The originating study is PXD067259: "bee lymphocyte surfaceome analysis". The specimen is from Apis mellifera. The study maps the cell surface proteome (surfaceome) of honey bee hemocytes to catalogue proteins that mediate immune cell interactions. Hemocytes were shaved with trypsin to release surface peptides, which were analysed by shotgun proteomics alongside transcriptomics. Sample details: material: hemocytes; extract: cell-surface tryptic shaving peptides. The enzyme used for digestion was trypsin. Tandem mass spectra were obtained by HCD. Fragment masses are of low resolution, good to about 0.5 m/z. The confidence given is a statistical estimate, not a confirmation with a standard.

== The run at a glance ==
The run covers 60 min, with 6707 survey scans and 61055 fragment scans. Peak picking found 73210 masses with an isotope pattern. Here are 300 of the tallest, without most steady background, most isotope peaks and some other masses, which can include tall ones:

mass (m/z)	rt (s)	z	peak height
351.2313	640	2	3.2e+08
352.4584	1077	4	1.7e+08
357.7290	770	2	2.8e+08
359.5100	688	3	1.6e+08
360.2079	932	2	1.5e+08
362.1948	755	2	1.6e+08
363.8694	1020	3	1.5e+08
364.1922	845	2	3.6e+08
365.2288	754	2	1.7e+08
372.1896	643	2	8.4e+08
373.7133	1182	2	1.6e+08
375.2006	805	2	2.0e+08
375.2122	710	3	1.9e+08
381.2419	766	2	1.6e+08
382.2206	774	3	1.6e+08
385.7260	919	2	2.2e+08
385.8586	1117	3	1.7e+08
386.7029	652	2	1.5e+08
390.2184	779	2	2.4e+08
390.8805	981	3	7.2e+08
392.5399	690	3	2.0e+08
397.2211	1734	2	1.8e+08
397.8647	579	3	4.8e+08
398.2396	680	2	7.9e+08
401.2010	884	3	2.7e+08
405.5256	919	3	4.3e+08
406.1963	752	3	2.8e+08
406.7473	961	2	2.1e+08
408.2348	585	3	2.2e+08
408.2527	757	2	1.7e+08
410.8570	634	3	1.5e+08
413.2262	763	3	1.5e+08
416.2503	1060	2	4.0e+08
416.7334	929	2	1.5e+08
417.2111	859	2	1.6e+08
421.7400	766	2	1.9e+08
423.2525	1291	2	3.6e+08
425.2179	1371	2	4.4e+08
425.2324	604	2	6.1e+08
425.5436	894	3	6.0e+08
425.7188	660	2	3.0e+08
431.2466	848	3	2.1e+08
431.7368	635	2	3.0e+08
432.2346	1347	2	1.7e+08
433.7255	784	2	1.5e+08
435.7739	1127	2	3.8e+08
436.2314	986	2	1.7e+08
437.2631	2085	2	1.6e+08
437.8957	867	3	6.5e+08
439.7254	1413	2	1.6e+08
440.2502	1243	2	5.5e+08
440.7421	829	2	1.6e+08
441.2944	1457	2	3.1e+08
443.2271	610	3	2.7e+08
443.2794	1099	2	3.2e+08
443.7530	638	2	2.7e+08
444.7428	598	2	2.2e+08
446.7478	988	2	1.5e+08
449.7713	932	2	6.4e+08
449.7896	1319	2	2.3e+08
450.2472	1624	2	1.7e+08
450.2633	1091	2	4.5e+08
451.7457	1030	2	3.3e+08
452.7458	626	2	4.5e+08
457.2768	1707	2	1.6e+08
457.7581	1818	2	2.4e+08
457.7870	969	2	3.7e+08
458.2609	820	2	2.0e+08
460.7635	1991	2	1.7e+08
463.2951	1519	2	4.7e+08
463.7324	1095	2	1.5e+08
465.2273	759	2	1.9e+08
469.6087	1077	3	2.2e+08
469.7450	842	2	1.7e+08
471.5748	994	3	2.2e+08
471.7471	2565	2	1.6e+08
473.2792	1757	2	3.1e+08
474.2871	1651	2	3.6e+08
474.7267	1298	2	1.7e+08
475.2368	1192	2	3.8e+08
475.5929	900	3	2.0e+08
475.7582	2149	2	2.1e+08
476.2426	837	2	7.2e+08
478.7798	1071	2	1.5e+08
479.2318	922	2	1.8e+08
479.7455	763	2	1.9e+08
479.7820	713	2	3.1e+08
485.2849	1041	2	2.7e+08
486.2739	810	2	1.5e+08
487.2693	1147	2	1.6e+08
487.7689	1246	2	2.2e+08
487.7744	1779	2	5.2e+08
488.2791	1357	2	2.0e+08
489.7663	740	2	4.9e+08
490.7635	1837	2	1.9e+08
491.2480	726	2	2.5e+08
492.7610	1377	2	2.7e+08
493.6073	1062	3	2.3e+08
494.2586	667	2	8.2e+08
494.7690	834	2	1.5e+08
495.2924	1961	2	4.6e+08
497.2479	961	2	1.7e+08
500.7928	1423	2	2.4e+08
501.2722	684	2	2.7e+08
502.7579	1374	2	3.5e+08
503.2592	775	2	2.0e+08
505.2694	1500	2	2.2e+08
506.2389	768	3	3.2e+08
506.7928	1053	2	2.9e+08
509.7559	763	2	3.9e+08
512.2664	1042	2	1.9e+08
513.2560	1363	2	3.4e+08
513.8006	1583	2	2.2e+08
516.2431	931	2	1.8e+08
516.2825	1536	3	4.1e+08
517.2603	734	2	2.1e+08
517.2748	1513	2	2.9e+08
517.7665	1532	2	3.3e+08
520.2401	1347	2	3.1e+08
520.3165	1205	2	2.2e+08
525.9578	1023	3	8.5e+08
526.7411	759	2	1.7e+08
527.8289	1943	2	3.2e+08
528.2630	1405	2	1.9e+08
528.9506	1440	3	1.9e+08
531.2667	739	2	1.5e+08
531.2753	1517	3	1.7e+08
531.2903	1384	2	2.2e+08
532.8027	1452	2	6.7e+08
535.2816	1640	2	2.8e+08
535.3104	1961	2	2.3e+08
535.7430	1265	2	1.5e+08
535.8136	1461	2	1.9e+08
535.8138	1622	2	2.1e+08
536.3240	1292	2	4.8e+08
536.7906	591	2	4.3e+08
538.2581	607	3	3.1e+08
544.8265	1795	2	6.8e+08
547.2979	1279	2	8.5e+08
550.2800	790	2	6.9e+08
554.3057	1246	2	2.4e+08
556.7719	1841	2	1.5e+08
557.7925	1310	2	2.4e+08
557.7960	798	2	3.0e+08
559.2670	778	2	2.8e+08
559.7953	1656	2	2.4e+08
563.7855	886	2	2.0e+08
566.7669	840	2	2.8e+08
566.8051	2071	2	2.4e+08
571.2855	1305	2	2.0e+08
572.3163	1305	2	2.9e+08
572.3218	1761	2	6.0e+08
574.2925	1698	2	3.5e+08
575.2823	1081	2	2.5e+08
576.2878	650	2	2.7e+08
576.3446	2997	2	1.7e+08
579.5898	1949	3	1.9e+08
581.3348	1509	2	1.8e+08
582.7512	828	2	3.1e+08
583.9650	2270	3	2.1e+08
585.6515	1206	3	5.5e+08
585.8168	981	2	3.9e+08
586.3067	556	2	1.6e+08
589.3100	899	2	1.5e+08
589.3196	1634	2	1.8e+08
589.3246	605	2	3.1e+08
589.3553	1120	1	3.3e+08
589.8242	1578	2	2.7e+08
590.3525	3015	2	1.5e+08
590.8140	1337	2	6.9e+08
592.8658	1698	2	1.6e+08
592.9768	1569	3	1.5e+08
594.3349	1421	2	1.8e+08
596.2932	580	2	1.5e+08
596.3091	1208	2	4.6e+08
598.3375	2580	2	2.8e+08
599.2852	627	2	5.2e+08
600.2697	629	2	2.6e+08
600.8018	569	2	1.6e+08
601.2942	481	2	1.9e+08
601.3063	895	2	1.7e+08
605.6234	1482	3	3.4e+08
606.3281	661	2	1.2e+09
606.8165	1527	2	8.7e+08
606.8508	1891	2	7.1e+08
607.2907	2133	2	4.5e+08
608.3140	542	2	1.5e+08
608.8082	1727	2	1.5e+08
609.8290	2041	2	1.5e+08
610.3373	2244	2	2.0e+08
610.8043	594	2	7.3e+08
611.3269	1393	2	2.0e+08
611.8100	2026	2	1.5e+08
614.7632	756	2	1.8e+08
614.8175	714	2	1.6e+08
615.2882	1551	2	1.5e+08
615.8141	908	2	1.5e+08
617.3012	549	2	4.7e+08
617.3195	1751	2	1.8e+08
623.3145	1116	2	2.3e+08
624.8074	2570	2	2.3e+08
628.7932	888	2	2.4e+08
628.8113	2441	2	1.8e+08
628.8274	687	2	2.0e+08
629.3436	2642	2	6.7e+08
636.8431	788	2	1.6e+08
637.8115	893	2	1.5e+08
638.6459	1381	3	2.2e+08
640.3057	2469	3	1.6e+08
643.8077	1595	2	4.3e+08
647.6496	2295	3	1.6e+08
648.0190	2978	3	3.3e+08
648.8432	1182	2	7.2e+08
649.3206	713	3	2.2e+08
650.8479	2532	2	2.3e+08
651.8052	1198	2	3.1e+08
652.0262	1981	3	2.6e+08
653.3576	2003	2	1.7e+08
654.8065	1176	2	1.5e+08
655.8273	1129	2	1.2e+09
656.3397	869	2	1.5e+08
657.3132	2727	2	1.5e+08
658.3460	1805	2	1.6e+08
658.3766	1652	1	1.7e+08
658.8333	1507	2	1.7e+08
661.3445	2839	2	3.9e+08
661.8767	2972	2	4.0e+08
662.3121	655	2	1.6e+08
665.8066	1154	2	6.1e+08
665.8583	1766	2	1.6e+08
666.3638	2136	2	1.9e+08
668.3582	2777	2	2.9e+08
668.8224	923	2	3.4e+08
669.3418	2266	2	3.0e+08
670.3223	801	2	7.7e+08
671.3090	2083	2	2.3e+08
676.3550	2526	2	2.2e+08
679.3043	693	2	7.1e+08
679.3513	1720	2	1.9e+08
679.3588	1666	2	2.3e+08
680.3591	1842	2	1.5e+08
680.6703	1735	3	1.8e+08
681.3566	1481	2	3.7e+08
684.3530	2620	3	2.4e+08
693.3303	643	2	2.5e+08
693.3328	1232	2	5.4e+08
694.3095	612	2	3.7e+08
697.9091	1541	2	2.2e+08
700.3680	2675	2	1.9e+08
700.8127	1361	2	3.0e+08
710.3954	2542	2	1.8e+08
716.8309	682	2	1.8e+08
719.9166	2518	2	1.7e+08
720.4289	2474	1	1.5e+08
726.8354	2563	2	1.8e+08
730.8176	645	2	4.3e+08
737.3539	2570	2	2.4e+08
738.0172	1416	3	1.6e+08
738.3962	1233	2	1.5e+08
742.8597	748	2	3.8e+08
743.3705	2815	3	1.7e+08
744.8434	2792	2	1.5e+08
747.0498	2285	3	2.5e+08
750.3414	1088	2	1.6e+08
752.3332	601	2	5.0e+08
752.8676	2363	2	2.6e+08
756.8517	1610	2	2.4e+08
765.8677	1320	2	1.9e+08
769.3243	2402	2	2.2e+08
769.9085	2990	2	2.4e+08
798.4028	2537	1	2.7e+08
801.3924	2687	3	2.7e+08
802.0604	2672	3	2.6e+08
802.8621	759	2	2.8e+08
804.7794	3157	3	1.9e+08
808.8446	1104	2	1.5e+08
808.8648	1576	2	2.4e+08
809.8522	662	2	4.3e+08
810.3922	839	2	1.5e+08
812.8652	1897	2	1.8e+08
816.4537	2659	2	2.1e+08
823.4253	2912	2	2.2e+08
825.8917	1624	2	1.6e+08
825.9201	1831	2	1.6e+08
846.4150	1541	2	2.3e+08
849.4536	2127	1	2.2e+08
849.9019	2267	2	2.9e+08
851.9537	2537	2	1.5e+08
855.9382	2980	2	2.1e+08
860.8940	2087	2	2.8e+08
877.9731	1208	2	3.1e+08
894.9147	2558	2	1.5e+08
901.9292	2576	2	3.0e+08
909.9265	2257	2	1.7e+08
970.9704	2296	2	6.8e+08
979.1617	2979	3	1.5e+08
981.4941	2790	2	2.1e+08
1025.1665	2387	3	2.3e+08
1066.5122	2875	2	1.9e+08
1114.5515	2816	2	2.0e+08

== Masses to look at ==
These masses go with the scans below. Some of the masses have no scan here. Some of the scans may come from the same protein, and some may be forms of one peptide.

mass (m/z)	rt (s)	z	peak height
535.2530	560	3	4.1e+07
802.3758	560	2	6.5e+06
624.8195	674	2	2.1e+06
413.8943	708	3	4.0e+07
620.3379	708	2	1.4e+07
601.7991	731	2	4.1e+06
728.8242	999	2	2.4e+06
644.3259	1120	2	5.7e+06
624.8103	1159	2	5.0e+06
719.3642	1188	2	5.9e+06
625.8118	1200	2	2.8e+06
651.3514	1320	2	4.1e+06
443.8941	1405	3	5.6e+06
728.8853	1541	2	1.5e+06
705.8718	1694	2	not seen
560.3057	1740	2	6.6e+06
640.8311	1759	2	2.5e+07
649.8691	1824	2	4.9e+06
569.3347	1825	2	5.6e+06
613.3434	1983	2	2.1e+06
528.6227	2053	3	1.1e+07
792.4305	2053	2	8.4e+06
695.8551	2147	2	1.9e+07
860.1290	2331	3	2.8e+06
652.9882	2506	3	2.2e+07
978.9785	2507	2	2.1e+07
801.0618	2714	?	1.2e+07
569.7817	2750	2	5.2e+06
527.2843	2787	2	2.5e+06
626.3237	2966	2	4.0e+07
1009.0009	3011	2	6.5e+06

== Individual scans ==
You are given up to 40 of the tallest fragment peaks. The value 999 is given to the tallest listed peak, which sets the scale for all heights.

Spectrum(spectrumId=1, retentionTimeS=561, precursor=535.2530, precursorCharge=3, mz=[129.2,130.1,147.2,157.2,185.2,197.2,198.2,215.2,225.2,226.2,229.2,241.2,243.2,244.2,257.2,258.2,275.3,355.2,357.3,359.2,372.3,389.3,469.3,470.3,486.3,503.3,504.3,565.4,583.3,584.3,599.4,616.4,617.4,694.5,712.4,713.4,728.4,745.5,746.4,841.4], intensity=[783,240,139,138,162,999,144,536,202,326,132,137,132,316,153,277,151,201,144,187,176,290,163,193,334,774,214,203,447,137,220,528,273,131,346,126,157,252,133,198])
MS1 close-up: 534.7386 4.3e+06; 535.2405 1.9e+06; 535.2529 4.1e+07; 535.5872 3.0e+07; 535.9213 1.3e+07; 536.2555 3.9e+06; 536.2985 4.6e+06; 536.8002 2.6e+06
Peptide: EIDKDEEELNNQK (0.99)
Identified fragments: 129.2 y1-H2O, 147.2 y1, 215.2 a2, 225.2 b2-H2O, 243.2 b2, 257.2 y2-H2O, 258.2 y2-NH3, 275.3 y2, 372.3 y3-NH3, 389.3 y3, 469.3 b4-NH3, 486.3 b4, 503.3 y4, 504.3 y4 iso1, 583.3 b5-H2O, 599.4 y5-NH3 or b10-H2O^2, 616.4 y5, 617.4 y5 iso1, 712.4 b6-H2O, 713.4 b6-H2O iso1, 728.4 y6-NH3, 745.5 y6, 746.4 y6 iso1, 841.4 b7-H2O

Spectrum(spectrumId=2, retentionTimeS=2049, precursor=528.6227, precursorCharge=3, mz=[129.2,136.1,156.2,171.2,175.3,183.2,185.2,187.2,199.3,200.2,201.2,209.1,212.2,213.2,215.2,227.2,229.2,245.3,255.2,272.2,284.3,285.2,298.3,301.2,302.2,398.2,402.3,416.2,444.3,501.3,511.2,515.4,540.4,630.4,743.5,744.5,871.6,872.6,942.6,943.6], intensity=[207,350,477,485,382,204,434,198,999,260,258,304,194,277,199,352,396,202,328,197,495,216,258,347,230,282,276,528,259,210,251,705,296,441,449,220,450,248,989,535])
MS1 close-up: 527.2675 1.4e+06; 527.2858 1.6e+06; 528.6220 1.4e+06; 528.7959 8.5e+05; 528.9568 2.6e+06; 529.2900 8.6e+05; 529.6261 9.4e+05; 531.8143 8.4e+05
Peptide: ILDYHAQIDIINR (0.99)
Identified fragments: 136.1 immonium Y, 175.3 y1, 199.3 a2, 227.2 b2, 272.2 y2-NH3, 402.3 y3, 515.4 y4, 540.4 y9^2, 630.4 y5, 743.5 y6, 744.5 y6 iso1, 871.6 y7, 872.6 y7 iso1, 942.6 y8, 943.6 y8 iso1

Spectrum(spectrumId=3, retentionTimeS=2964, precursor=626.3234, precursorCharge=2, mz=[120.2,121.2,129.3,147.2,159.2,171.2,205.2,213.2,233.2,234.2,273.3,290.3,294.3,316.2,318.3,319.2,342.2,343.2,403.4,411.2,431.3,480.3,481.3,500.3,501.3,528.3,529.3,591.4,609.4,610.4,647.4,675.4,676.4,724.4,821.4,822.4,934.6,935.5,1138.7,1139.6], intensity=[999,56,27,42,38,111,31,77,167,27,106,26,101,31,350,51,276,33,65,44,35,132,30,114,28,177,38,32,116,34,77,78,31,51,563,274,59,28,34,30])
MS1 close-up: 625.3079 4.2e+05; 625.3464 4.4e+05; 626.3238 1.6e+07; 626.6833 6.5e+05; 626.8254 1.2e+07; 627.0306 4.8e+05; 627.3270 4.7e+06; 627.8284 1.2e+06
Peptide: LGFIPDEWFK (0.99)
Identified fragments: 120.2 immonium F, 129.3 y1-H2O, 147.2 y1, 159.2 immonium W, 171.2 b2, 290.3 a3, 294.3 y2, 318.3 b3, 403.4 a4, 411.2 y6^2, 431.3 b4, 480.3 y3, 481.3 y3 iso1, 528.3 b5, 529.3 b5 iso1, 591.4 y4-H2O, 609.4 y4, 610.4 y4 iso1, 724.4 y5, 821.4 y6, 822.4 y6 iso1, 934.6 y7, 935.5 y7 iso1, 1138.7 y9, 1139.6 y9 iso1

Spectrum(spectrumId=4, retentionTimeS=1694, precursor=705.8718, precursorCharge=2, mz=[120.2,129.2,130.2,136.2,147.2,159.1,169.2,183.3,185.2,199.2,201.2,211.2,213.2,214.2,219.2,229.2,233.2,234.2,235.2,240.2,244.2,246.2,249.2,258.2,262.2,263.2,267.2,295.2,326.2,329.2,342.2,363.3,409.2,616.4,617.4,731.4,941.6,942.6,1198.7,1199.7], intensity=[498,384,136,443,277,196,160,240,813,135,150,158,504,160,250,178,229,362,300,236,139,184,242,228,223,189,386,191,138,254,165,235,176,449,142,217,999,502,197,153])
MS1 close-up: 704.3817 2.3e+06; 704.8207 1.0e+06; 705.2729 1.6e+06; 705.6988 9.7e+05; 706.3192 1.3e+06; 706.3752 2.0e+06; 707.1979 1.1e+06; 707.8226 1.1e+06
Peptide: IVEQPIDTWGPR (0.99)
Identified fragments: 159.1 immonium W, 185.2 a2, 213.2 b2, 329.2 y3, 342.2 b3, 616.4 y5, 617.4 y5 iso1, 731.4 y6, 941.6 y8, 942.6 y8 iso1, 1198.7 y10, 1199.7 y10 iso1

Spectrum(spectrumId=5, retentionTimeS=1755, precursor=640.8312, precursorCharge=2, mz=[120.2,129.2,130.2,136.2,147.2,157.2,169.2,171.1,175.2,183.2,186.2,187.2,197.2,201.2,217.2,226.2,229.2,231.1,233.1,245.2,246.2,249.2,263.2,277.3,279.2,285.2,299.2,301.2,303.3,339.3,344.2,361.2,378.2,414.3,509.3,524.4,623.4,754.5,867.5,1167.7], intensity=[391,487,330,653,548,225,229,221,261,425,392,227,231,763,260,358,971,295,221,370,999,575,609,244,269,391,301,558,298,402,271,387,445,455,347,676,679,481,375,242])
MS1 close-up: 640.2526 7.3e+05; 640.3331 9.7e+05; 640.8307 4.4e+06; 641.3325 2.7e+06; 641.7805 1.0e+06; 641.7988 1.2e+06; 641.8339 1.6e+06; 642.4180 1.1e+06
Peptide: IDGQLMVYDVK (0.99)
Identified fragments: 129.2 y1-H2O, 136.2 immonium Y, 147.2 y1, 201.2 a2, 229.2 b2, 246.2 y2, 303.3 y5-H2O^2, 344.2 y3-NH3, 361.2 y3, 414.3 b4, 509.3 b5-H2O, 524.4 y4, 623.4 y5, 754.5 y6, 867.5 y7, 1167.7 y10

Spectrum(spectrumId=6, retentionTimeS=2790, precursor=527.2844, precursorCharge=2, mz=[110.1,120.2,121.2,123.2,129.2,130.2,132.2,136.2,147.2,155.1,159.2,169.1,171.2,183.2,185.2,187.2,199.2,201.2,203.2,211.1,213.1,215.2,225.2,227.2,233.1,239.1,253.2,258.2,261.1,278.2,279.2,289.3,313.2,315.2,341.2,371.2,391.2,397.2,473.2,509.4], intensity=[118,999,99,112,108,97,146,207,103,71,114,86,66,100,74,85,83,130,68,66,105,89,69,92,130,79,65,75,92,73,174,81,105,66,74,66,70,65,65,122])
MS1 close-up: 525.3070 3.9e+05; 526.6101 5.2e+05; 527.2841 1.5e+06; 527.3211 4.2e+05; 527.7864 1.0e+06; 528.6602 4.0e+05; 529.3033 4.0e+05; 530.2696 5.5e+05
Peptide: TGVTGPYVFL (0.55) or other (0.45)
Identified fragments: 120.2 immonium F, 132.2 y1, 136.2 immonium Y, 159.2 b2, 258.2 b3, 261.1 y2-H2O, 279.2 y2, 341.2 b4-H2O

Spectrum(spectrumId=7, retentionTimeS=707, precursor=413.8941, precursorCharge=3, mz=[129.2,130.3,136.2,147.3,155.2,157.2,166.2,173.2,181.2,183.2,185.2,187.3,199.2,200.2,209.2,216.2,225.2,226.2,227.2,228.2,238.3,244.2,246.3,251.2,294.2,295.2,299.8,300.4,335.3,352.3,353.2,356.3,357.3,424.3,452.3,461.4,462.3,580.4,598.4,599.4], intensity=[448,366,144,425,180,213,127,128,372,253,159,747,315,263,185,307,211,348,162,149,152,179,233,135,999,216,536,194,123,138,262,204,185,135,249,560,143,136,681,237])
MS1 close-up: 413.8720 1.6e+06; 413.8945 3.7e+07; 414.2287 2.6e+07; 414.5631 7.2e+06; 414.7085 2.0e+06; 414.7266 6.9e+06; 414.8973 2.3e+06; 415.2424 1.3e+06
Peptide: ENLATIHSQVK (0.99)
Identified fragments: 129.2 y1-H2O, 147.3 y1, 216.2 a2, 226.2 b2-H2O, 244.2 b2, 246.3 y2, 299.8 y5^2, 356.3 y6^2 or y3-H2O, 461.4 y4, 462.3 y4 iso1, 598.4 y5, 599.4 y5 iso1

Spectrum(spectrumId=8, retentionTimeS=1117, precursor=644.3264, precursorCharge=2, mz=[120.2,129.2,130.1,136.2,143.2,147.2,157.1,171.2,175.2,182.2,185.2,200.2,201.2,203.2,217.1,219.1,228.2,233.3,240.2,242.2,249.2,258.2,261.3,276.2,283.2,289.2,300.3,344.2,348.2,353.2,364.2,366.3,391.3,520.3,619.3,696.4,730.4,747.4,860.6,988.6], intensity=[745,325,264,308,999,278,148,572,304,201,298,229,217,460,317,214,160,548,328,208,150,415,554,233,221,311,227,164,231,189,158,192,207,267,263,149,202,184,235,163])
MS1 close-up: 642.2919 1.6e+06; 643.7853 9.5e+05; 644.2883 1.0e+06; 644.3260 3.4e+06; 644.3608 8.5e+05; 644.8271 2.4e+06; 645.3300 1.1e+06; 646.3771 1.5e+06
Peptide: GLEQLQVEDEK (0.99)
Identified fragments: 129.2 y1-H2O, 143.2 a2, 147.2 y1, 171.2 b2, 258.2 y2-H2O, 276.2 y2, 283.2 b3-NH3, 300.3 b3, 391.3 y3, 520.3 y4, 619.3 y5, 730.4 y6-NH3, 747.4 y6, 860.6 y7, 988.6 y8

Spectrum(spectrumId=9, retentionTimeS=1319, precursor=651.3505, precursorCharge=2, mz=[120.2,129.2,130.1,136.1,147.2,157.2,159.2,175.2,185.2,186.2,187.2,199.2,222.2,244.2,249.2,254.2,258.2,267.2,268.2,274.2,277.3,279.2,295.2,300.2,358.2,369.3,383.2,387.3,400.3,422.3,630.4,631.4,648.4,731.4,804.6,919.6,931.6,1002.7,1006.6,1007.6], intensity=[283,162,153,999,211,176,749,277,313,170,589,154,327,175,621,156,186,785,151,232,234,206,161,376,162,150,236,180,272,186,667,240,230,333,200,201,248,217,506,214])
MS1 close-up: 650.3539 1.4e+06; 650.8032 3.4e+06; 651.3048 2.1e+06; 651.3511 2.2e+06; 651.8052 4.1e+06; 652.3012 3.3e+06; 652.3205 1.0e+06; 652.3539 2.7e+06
Peptide: SVLASITPEQEK (0.99)
Identified fragments: 129.2 y1-H2O, 147.2 y1, 159.2 a2, 187.2 b2, 258.2 y2-H2O, 300.2 b3, 387.3 y3-NH3, 630.4 y5, 631.4 y5 iso1, 731.4 y6, 931.6 y8, 1002.7 y9

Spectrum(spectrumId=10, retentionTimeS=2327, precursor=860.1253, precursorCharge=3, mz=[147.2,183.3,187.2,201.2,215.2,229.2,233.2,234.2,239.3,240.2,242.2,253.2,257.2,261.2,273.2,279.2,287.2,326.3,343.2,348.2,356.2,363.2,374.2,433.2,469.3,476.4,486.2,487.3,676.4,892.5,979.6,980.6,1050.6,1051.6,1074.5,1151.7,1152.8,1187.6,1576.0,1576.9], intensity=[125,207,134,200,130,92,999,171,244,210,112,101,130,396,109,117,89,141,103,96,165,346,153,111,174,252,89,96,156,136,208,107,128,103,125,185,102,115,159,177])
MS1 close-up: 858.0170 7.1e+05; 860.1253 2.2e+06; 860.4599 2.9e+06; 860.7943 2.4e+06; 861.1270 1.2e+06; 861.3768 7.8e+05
Peptide: no peptide assigned

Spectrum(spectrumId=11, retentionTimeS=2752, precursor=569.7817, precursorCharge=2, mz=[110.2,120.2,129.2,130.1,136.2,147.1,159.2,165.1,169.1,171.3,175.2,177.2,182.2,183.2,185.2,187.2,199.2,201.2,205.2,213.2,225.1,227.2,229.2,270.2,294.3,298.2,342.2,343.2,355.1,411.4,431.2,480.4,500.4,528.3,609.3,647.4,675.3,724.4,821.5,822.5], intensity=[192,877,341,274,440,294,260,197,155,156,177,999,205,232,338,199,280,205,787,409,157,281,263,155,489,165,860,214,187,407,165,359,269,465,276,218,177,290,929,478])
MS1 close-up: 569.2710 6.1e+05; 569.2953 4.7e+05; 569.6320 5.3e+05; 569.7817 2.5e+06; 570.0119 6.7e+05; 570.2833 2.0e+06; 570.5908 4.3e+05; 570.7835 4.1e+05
Compared with scan 3, this peptide measures about 113.08 Da lighter. Shared peaks include scan 3's y1, y2, y3, y4, y5, y6 and y6^2. Moved by the same mass: that scan's b3 to 205.2 (b2 here).
Peptide: GFIPDEWFK (0.99)
Identified fragments: 120.2 immonium F, 129.2 y1-H2O, 147.1 y1, 159.2 immonium W, 177.2 a2, 187.2 b2-H2O, 205.2 b2, 294.3 y2, 411.4 y6^2, 480.4 y3, 609.3 y4, 724.4 y5, 821.5 y6, 822.5 y6 iso1

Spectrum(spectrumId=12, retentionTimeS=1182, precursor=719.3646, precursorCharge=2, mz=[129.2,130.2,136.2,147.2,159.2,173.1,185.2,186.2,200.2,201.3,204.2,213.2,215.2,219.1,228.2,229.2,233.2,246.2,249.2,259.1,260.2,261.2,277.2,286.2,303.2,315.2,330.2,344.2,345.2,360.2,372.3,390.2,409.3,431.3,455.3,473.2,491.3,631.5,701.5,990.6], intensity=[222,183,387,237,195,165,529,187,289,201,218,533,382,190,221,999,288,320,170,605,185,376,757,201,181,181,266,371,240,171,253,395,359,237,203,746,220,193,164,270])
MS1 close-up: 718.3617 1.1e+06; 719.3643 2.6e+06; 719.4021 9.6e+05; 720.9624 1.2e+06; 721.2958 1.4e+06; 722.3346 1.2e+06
Peptide: SGTSDPYVTVQVGK (0.99)
Identified fragments: 129.2 y1-H2O, 136.2 immonium Y, 147.2 y1, 204.2 y2, 228.2 b3-H2O, 246.2 b3, 286.2 y3-NH3, 303.2 y3, 315.2 b4-H2O, 431.3 y4, 631.5 y6, 990.6 y9

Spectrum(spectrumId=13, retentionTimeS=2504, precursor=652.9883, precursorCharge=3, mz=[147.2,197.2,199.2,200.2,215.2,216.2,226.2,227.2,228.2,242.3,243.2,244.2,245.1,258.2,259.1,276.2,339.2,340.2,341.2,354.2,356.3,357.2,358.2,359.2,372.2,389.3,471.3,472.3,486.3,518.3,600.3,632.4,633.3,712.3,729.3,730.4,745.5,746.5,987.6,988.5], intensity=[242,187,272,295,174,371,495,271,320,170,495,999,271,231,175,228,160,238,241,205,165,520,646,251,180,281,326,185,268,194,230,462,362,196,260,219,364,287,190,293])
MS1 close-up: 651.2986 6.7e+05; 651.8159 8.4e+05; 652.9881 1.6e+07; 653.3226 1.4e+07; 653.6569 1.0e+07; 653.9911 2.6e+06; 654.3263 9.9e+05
Peptide: NENIEEIQNQINELEK (0.99)
Identified fragments: 147.2 y1, 216.2 a2, 226.2 b2-H2O, 244.2 b2, 258.2 y2-H2O, 276.2 y2, 340.2 b3-H2O, 341.2 b3-NH3, 358.2 b3, 372.2 y3-NH3, 389.3 y3, 471.3 b4, 518.3 y4, 600.3 b5, 632.4 y5, 712.3 b6-NH3, 729.3 b6, 745.5 y6, 987.6 y8

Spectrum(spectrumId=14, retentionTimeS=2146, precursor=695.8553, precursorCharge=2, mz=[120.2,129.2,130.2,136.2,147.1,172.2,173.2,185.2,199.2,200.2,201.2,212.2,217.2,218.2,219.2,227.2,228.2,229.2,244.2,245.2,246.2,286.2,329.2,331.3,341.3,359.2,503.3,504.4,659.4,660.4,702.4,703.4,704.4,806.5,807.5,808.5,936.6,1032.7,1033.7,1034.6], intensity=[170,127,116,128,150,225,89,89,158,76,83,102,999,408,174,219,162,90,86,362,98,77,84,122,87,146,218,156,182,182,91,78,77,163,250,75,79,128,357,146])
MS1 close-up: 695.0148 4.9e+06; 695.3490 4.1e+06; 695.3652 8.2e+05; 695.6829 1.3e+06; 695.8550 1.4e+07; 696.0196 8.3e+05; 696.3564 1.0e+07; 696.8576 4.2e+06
Peptide: MLNPEFGVGDIAK (0.99)
Identified fragments: 120.2 immonium F, 129.2 y1-H2O, 147.1 y1, 201.2 y2-NH3, 217.2 a2, 218.2 y2, 227.2 b2-H2O, 245.2 b2, 331.3 y3, 341.3 b3-H2O, 359.2 b3, 503.3 y5, 659.4 y7, 806.5 y8, 1032.7 y10

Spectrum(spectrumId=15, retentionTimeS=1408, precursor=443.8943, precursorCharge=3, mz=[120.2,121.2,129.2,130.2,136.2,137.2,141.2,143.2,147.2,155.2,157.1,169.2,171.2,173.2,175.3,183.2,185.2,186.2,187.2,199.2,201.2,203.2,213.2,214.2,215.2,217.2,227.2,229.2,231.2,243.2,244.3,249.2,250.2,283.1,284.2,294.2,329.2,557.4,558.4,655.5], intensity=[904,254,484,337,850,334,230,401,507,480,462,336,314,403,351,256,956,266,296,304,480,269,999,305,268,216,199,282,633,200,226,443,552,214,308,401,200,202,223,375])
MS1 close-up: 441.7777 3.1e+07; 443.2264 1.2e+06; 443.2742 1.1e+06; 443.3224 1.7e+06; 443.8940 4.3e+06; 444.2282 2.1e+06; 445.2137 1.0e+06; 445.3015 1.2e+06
Peptide: IAVEEHDIEFK (0.65) or other (0.35)
Identified fragments: 120.2 immonium F, 129.2 y1-H2O, 147.2 y1, 157.1 a2, 185.2 b2, 284.2 b3, 294.2 y2

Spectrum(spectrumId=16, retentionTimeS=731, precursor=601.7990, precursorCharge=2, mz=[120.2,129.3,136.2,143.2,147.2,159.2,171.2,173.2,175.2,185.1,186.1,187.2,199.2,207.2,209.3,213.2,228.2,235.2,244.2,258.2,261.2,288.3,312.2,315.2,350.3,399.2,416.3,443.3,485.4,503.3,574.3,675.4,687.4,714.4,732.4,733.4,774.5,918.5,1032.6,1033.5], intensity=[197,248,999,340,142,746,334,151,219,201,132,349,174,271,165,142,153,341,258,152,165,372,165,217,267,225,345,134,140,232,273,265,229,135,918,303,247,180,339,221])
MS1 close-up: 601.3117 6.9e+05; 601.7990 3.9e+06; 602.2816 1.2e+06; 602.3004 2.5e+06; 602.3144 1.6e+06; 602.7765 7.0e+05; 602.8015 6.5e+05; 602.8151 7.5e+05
Peptide: VAGGWGTASPGSR (0.99)
Identified fragments: 143.2 a2, 159.2 immonium W, 171.2 b2, 175.2 y1, 228.2 b3, 244.2 y2-H2O, 399.2 y4-NH3, 416.3 y4, 443.3 a5, 485.4 y5-H2O, 503.3 y5, 574.3 y6, 675.4 y7, 714.4 y8-H2O, 732.4 y8, 733.4 y8 iso1, 918.5 y9, 1032.6 y11, 1033.5 y11 iso1

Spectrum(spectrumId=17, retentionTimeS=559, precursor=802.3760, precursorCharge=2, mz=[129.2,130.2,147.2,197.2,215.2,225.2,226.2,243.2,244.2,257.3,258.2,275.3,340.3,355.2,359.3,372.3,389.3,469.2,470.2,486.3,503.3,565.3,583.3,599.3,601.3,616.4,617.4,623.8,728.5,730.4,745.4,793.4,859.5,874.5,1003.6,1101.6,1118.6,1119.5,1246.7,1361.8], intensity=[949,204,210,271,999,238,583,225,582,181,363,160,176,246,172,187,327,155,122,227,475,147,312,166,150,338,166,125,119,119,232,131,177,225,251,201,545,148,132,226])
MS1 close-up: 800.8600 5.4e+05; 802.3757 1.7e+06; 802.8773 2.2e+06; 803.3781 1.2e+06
The same neutral mass as scan 1, in a different charge state and at about the same time. Recurring here: that scan's b2, b4, y1, y2, y3, y4, y5 and y6.
Peptide: EIDKDEEELNNQK (0.99)
Identified fragments: 129.2 y1-H2O, 147.2 y1, 215.2 a2, 225.2 b2-H2O, 243.2 b2, 257.3 y2-H2O, 258.2 y2-NH3, 275.3 y2, 340.3 b3-H2O, 372.3 y3-NH3, 389.3 y3, 469.2 b4-NH3, 486.3 b4, 503.3 y4, 583.3 b5-H2O, 599.3 y5-NH3, 601.3 b5, 616.4 y5, 617.4 y5 iso1, 623.8 y10^2, 728.5 y6-NH3, 730.4 b6, 745.4 y6, 793.4 precursor-H2O^2, 859.5 b7, 874.5 y7, 1003.6 y8, 1101.6 b9, 1118.6 y9, 1119.5 y9 iso1, 1246.7 y10, 1361.8 y11

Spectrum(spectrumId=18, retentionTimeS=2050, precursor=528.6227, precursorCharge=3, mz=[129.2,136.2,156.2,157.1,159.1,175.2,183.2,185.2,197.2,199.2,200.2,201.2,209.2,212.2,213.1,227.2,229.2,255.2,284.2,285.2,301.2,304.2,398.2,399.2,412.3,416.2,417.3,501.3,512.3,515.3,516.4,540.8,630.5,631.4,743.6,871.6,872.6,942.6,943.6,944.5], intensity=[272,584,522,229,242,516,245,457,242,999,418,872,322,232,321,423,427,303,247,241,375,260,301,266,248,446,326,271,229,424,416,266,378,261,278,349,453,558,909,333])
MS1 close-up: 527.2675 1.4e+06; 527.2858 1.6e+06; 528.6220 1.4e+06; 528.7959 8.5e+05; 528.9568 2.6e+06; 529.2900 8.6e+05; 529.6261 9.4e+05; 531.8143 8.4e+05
The same precursor as scan 2 and at about the same time. Shared peaks include scan 2's b2, y1, y4, y5, y6, y7, y8 and y9^2.
Peptide: ILDYHAQIDIINR (0.99)
Identified fragments: 136.2 immonium Y, 175.2 y1, 199.2 a2, 209.2 b2-H2O, 227.2 b2, 412.3 b7-H2O^2, 515.3 y4, 540.8 y9^2, 630.5 y5, 743.6 y6, 871.6 y7, 942.6 y8

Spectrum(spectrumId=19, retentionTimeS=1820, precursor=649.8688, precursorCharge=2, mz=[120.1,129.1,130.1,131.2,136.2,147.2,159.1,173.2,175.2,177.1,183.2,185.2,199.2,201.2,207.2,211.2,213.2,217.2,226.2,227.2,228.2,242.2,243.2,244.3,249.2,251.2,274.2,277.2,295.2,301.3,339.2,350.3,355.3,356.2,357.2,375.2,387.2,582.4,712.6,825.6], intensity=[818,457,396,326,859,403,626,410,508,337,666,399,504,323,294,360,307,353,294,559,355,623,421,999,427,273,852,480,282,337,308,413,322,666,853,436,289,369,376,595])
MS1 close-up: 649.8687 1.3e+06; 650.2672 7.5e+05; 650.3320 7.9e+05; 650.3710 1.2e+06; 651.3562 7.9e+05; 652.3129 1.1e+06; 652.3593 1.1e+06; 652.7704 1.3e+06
Peptide: TGDTVLIQNLPK (0.99)
Identified fragments: 129.1 y1-H2O, 147.2 y1, 159.1 b2, 226.2 y2-H2O, 244.3 y2, 274.2 b3, 357.2 b4-H2O or y3, 375.2 b4, 712.6 y6, 825.6 y7

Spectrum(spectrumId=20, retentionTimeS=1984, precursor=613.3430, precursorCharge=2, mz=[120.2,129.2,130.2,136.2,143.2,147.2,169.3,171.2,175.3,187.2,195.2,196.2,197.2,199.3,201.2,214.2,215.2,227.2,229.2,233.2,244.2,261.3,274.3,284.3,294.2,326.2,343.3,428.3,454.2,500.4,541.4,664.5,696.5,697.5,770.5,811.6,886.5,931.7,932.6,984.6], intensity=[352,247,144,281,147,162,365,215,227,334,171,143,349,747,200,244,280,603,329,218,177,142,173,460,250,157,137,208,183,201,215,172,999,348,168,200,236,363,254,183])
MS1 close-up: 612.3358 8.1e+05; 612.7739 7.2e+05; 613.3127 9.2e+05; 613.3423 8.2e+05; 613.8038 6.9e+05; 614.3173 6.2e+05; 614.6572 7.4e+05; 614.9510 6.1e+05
Peptide: TSLLDPVPEVR (0.85) or other (0.15)
Identified fragments: 171.2 b2-H2O, 175.3 y1, 274.3 y2 or a3, 284.3 b3-H2O, 500.4 y4, 696.5 y6, 697.5 y6 iso1, 811.6 y7

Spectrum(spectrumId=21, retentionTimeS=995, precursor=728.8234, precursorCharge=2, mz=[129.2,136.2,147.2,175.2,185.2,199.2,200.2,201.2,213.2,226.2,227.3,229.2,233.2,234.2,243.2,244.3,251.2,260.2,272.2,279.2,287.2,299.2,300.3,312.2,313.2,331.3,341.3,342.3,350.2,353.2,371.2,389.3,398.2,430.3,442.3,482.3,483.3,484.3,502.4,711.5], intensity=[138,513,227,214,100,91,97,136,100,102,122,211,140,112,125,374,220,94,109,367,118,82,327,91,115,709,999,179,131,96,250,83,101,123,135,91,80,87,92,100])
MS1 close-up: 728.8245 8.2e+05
Peptide: YDAEMQNYTPPK (0.99)
Identified fragments: 129.2 y1-H2O, 147.2 y1, 226.2 y2-H2O, 244.3 y2, 251.2 a2, 279.2 b2, 341.3 y3, 350.2 b3, 442.3 y4

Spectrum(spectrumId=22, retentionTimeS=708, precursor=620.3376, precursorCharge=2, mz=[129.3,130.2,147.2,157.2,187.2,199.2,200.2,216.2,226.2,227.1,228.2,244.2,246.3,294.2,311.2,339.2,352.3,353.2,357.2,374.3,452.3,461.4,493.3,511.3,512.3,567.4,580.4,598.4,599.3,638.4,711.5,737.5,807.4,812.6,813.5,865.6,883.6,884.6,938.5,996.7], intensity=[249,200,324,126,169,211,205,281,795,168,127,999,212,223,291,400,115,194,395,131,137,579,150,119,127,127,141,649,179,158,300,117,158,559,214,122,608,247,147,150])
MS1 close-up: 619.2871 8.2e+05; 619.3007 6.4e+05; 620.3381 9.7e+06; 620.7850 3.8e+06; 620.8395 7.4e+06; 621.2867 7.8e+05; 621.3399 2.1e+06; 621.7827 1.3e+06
Same neutral mass as scan 7, at another charge and at about the same time. The peaks in common include scan 7's b2, y1, y2, y4 and y5.
Peptide: ENLATIHSQVK (0.99)
Identified fragments: 129.3 y1-H2O, 147.2 y1, 216.2 a2, 226.2 b2-H2O, 244.2 b2, 246.3 y2, 339.2 b3-H2O, 357.2 b3, 374.3 y3, 461.4 y4, 511.3 b5-H2O, 512.3 b5-NH3, 580.4 y5-H2O, 598.4 y5, 599.3 y5 iso1, 711.5 y6, 812.6 y7, 813.5 y7 iso1, 865.6 y8-H2O, 883.6 y8, 884.6 y8 iso1, 996.7 y9

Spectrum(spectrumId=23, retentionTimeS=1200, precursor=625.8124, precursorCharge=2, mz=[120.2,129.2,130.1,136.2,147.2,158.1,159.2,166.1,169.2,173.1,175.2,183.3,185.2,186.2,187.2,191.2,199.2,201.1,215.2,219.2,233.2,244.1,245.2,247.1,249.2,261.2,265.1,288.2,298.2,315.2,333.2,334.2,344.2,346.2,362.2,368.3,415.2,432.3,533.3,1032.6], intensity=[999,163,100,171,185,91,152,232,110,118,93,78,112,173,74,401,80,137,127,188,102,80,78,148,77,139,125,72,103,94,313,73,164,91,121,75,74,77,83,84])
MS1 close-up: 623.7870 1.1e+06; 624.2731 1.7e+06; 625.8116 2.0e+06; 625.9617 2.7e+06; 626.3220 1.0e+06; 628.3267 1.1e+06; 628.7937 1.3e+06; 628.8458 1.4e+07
Peptide: FANAENATVWK (0.99)
Identified fragments: 129.2 y1-H2O, 147.2 y1, 159.2 immonium W, 191.2 a2, 201.1 b2-H2O, 219.2 b2, 315.2 b3-H2O or y2-H2O, 333.2 y2 or b3, 432.3 y3, 533.3 y4 or b5, 1032.6 y9

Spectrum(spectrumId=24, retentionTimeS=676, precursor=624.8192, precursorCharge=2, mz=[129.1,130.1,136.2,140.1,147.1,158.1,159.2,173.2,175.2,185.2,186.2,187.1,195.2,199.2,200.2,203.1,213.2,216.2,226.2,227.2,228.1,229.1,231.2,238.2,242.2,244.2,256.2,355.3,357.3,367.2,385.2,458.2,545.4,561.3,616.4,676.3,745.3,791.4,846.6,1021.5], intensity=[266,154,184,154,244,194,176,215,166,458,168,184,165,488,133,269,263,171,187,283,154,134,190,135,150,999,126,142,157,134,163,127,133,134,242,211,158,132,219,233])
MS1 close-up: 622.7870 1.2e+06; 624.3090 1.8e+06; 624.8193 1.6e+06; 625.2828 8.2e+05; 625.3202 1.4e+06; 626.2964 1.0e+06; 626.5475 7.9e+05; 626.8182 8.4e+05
Peptide: ETATTEASTLPK (0.99)
Identified fragments: 129.1 y1-H2O, 147.1 y1, 203.1 a2, 213.2 b2-H2O, 226.2 y2-H2O, 227.2 y2-NH3, 231.2 b2, 244.2 y2, 357.3 y3, 385.2 b4-H2O, 458.2 y4, 545.4 y5, 616.4 y6, 745.3 y7, 791.4 b8, 846.6 y8

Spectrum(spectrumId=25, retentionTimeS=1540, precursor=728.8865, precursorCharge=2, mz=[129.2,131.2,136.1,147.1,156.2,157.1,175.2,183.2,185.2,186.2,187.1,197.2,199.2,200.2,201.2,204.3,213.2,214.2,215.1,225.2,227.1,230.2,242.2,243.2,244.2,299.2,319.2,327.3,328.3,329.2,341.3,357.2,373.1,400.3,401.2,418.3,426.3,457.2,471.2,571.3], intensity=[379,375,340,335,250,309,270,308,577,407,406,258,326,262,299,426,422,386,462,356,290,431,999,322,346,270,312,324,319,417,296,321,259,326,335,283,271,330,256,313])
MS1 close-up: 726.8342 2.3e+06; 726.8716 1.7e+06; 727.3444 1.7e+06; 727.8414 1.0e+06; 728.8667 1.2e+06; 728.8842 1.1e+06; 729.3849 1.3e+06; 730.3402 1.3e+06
Peptide: IQVNDQIVEVDGK (0.99)
Identified fragments: 129.2 y1-H2O, 147.1 y1, 204.3 y2, 242.2 b2, 319.2 y3, 341.3 b3, 418.3 y4

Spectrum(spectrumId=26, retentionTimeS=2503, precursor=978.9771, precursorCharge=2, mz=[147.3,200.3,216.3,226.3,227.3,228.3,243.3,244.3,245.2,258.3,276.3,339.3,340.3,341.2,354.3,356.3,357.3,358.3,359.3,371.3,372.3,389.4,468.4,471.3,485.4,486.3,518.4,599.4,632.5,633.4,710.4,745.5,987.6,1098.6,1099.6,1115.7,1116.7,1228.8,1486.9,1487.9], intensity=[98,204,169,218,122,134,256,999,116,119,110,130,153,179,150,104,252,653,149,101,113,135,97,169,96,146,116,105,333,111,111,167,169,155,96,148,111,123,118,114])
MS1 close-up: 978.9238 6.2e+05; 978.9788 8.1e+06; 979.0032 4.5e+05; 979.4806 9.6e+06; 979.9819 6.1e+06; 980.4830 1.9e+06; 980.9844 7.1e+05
Same neutral mass as scan 13, in a different charge state and at about the same time. The peaks in common include scan 13's b4, y1, y2, y3, y4, y5, y6 and y8.
Peptide: NENIEEIQNQINELEK (0.99)
Identified fragments: 147.3 y1, 216.3 a2, 226.3 b2-H2O, 244.3 b2, 258.3 y2-H2O, 276.3 y2, 340.3 b3-H2O, 341.2 b3-NH3, 358.3 b3, 359.3 b3 iso1, 371.3 y3-H2O, 372.3 y3-NH3, 389.4 y3, 471.3 b4, 485.4 y8-H2O^2, 518.4 y4, 632.5 y5, 633.4 y5 iso1, 745.5 y6, 987.6 y8, 1098.6 y9-NH3, 1099.6 y9-NH3 iso1, 1115.7 y9, 1116.7 y9 iso1, 1228.8 y10, 1486.9 y12, 1487.9 y12 iso1

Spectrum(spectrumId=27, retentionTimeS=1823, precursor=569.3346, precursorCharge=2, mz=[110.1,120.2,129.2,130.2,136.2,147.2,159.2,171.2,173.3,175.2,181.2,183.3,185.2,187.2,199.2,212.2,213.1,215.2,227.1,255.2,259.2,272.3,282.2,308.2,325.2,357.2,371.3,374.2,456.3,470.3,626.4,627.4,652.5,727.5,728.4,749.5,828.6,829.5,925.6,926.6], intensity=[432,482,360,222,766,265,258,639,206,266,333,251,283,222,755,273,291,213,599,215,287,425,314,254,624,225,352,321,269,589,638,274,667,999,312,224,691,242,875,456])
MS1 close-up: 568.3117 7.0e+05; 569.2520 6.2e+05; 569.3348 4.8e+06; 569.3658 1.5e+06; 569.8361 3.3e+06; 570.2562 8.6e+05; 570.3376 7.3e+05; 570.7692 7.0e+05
Peptide: (ac)-AVPTTGVVVPR (0.99)
Identified fragments: 175.2 y1, 185.2 a2, 213.1 b2, 255.2 y2-NH3, 272.3 y2, 282.2 a3, 371.3 y3, 470.3 y4, 626.4 y6, 627.4 y6 iso1, 727.5 y7, 728.4 y7 iso1, 749.5 b8-H2O, 828.6 y8, 829.5 y8 iso1, 925.6 y9, 926.6 y9 iso1

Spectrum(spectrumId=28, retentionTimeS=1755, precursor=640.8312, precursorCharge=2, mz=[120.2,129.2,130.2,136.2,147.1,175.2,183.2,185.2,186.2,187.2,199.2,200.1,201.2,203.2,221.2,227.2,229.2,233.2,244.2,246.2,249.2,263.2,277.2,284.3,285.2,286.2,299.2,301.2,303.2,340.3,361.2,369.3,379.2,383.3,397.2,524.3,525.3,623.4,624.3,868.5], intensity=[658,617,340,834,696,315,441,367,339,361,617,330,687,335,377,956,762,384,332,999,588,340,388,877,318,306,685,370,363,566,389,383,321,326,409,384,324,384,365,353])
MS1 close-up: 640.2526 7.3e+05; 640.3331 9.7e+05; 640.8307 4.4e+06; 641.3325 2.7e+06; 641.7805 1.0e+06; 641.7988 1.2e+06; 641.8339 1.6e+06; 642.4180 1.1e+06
The same precursor as scan 5 and at about the same time. Shared peaks include scan 5's b2, y1, y2, y3, y4 and y5.
Peptide: IDGQLMVYDVK (0.99)
Identified fragments: 129.2 y1-H2O, 136.2 immonium Y, 147.1 y1, 201.2 a2, 229.2 b2, 246.2 y2, 361.2 y3, 397.2 b4-NH3, 524.3 y4, 623.4 y5

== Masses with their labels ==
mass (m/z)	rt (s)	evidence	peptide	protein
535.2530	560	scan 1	EIDKDEEELNNQK	ATP synthase subunit b (A0A7M7GTP4)
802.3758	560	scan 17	EIDKDEEELNNQK	ATP synthase subunit b (A0A7M7GTP4)
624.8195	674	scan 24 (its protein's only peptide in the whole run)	ETATTEASTLPK	Uncharacterized protein LOC100576271 isoform X1 (A0A7M7MP37) (rests on one peptide)
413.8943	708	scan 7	ENLATIHSQVK	ATP synthase subunit b (A0A7M7GTP4)
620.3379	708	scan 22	ENLATIHSQVK	ATP synthase subunit b (A0A7M7GTP4)
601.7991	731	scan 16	VAGGWGTASPGSR	High mobility group protein DSP1 (A0A7M7L1Y4)
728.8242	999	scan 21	YDAEMQNYTPPK	High mobility group protein DSP1 (A0A7M7L1Y4)
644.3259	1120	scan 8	GLEQLQVEDEK	Ran-specific GTPase-activating protein isoform X1 (A0A7M7R5X1)
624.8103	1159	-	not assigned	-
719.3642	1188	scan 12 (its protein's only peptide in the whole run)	SGTSDPYVTVQVGK	Uncharacterized protein LOC100577517 isoform X1 (A0A7M7L5X5) (rests on one peptide)
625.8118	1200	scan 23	FANAENATVWK	Ran-specific GTPase-activating protein isoform X1 (A0A7M7R5X1)
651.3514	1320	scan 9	SVLASITPEQEK	ATP synthase subunit b (A0A7M7GTP4)
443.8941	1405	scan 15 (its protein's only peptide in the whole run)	IAVEEHDIEFK (uncertain)	Large ribosomal subunit protein uL22m (A0A7M7IJC6), if the peptide is right (rests on one peptide)
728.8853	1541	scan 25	IQVNDQIVEVDGK	Uncharacterized protein LOC551498 isoform X1 (A0A7M7MPJ2)
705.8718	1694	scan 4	IVEQPIDTWGPR	EIF-2-alpha kinase activator GCN1 (A0A7M7R5E8)
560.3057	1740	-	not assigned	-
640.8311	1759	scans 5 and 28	IDGQLMVYDVK	ATP synthase subunit b (A0A7M7GTP4)
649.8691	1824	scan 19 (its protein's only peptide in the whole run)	TGDTVLIQNLPK	28S ribosomal protein S17, mitochondrial (A0A7M7RAE9) (rests on one peptide)
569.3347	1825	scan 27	(ac)-AVPTTGVVVPR	Ubiquitin-conjugating enzyme E2 variant 2 (A0A7M7R6N8)
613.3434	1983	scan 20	TSLLDPVPEVR	EIF-2-alpha kinase activator GCN1 (A0A7M7R5E8)
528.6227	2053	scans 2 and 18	ILDYHAQIDIINR	ATP synthase subunit b (A0A7M7GTP4)
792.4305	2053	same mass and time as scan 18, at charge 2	ILDYHAQIDIINR	ATP synthase subunit b (A0A7M7GTP4)
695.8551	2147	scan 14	MLNPEFGVGDIAK	High mobility group protein DSP1 (A0A7M7L1Y4)
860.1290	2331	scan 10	not assigned	-
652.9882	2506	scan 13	NENIEEIQNQINELEK	ATP synthase subunit b (A0A7M7GTP4)
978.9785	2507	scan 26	NENIEEIQNQINELEK	ATP synthase subunit b (A0A7M7GTP4)
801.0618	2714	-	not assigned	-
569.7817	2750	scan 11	GFIPDEWFK	ATP synthase subunit b (A0A7M7GTP4)
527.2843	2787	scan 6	TGVTGPYVFL (uncertain)	ATP synthase subunit b (A0A7M7GTP4), if the peptide is right
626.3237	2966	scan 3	LGFIPDEWFK	ATP synthase subunit b (A0A7M7GTP4)
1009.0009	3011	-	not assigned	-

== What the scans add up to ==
- Scans 1, 2, 3, 5, 7, 9, 11, 13, 17, 18, 22, 26 and 28: 8 peptides of ATP synthase subunit b (102654955, A0A7M7GTP4). These scans cover residues 45-54, 116-144, 149-159, 173-183, 185-197 and 211-222 of its 238 residues. Scan 6 may belong here too.
- Scans 4 and 20: 2 peptides of EIF-2-alpha kinase activator GCN1 (409457, A0A7M7R5E8). These scans cover residues 1195-1206 and 1636-1646 of its 2646 residues.
- Scans 8 and 23: 2 peptides of Ran-specific GTPase-activating protein isoform X1 (412315, A0A7M7R5X1). These scans cover residues 149-159 and 243-253 of its 254 residues.
- Scans 14, 16 and 21: 3 peptides of High mobility group protein DSP1 (LOC725551, A0A7M7L1Y4). These scans cover residues 7-19, 292-303 and 342-354 of its 420 residues.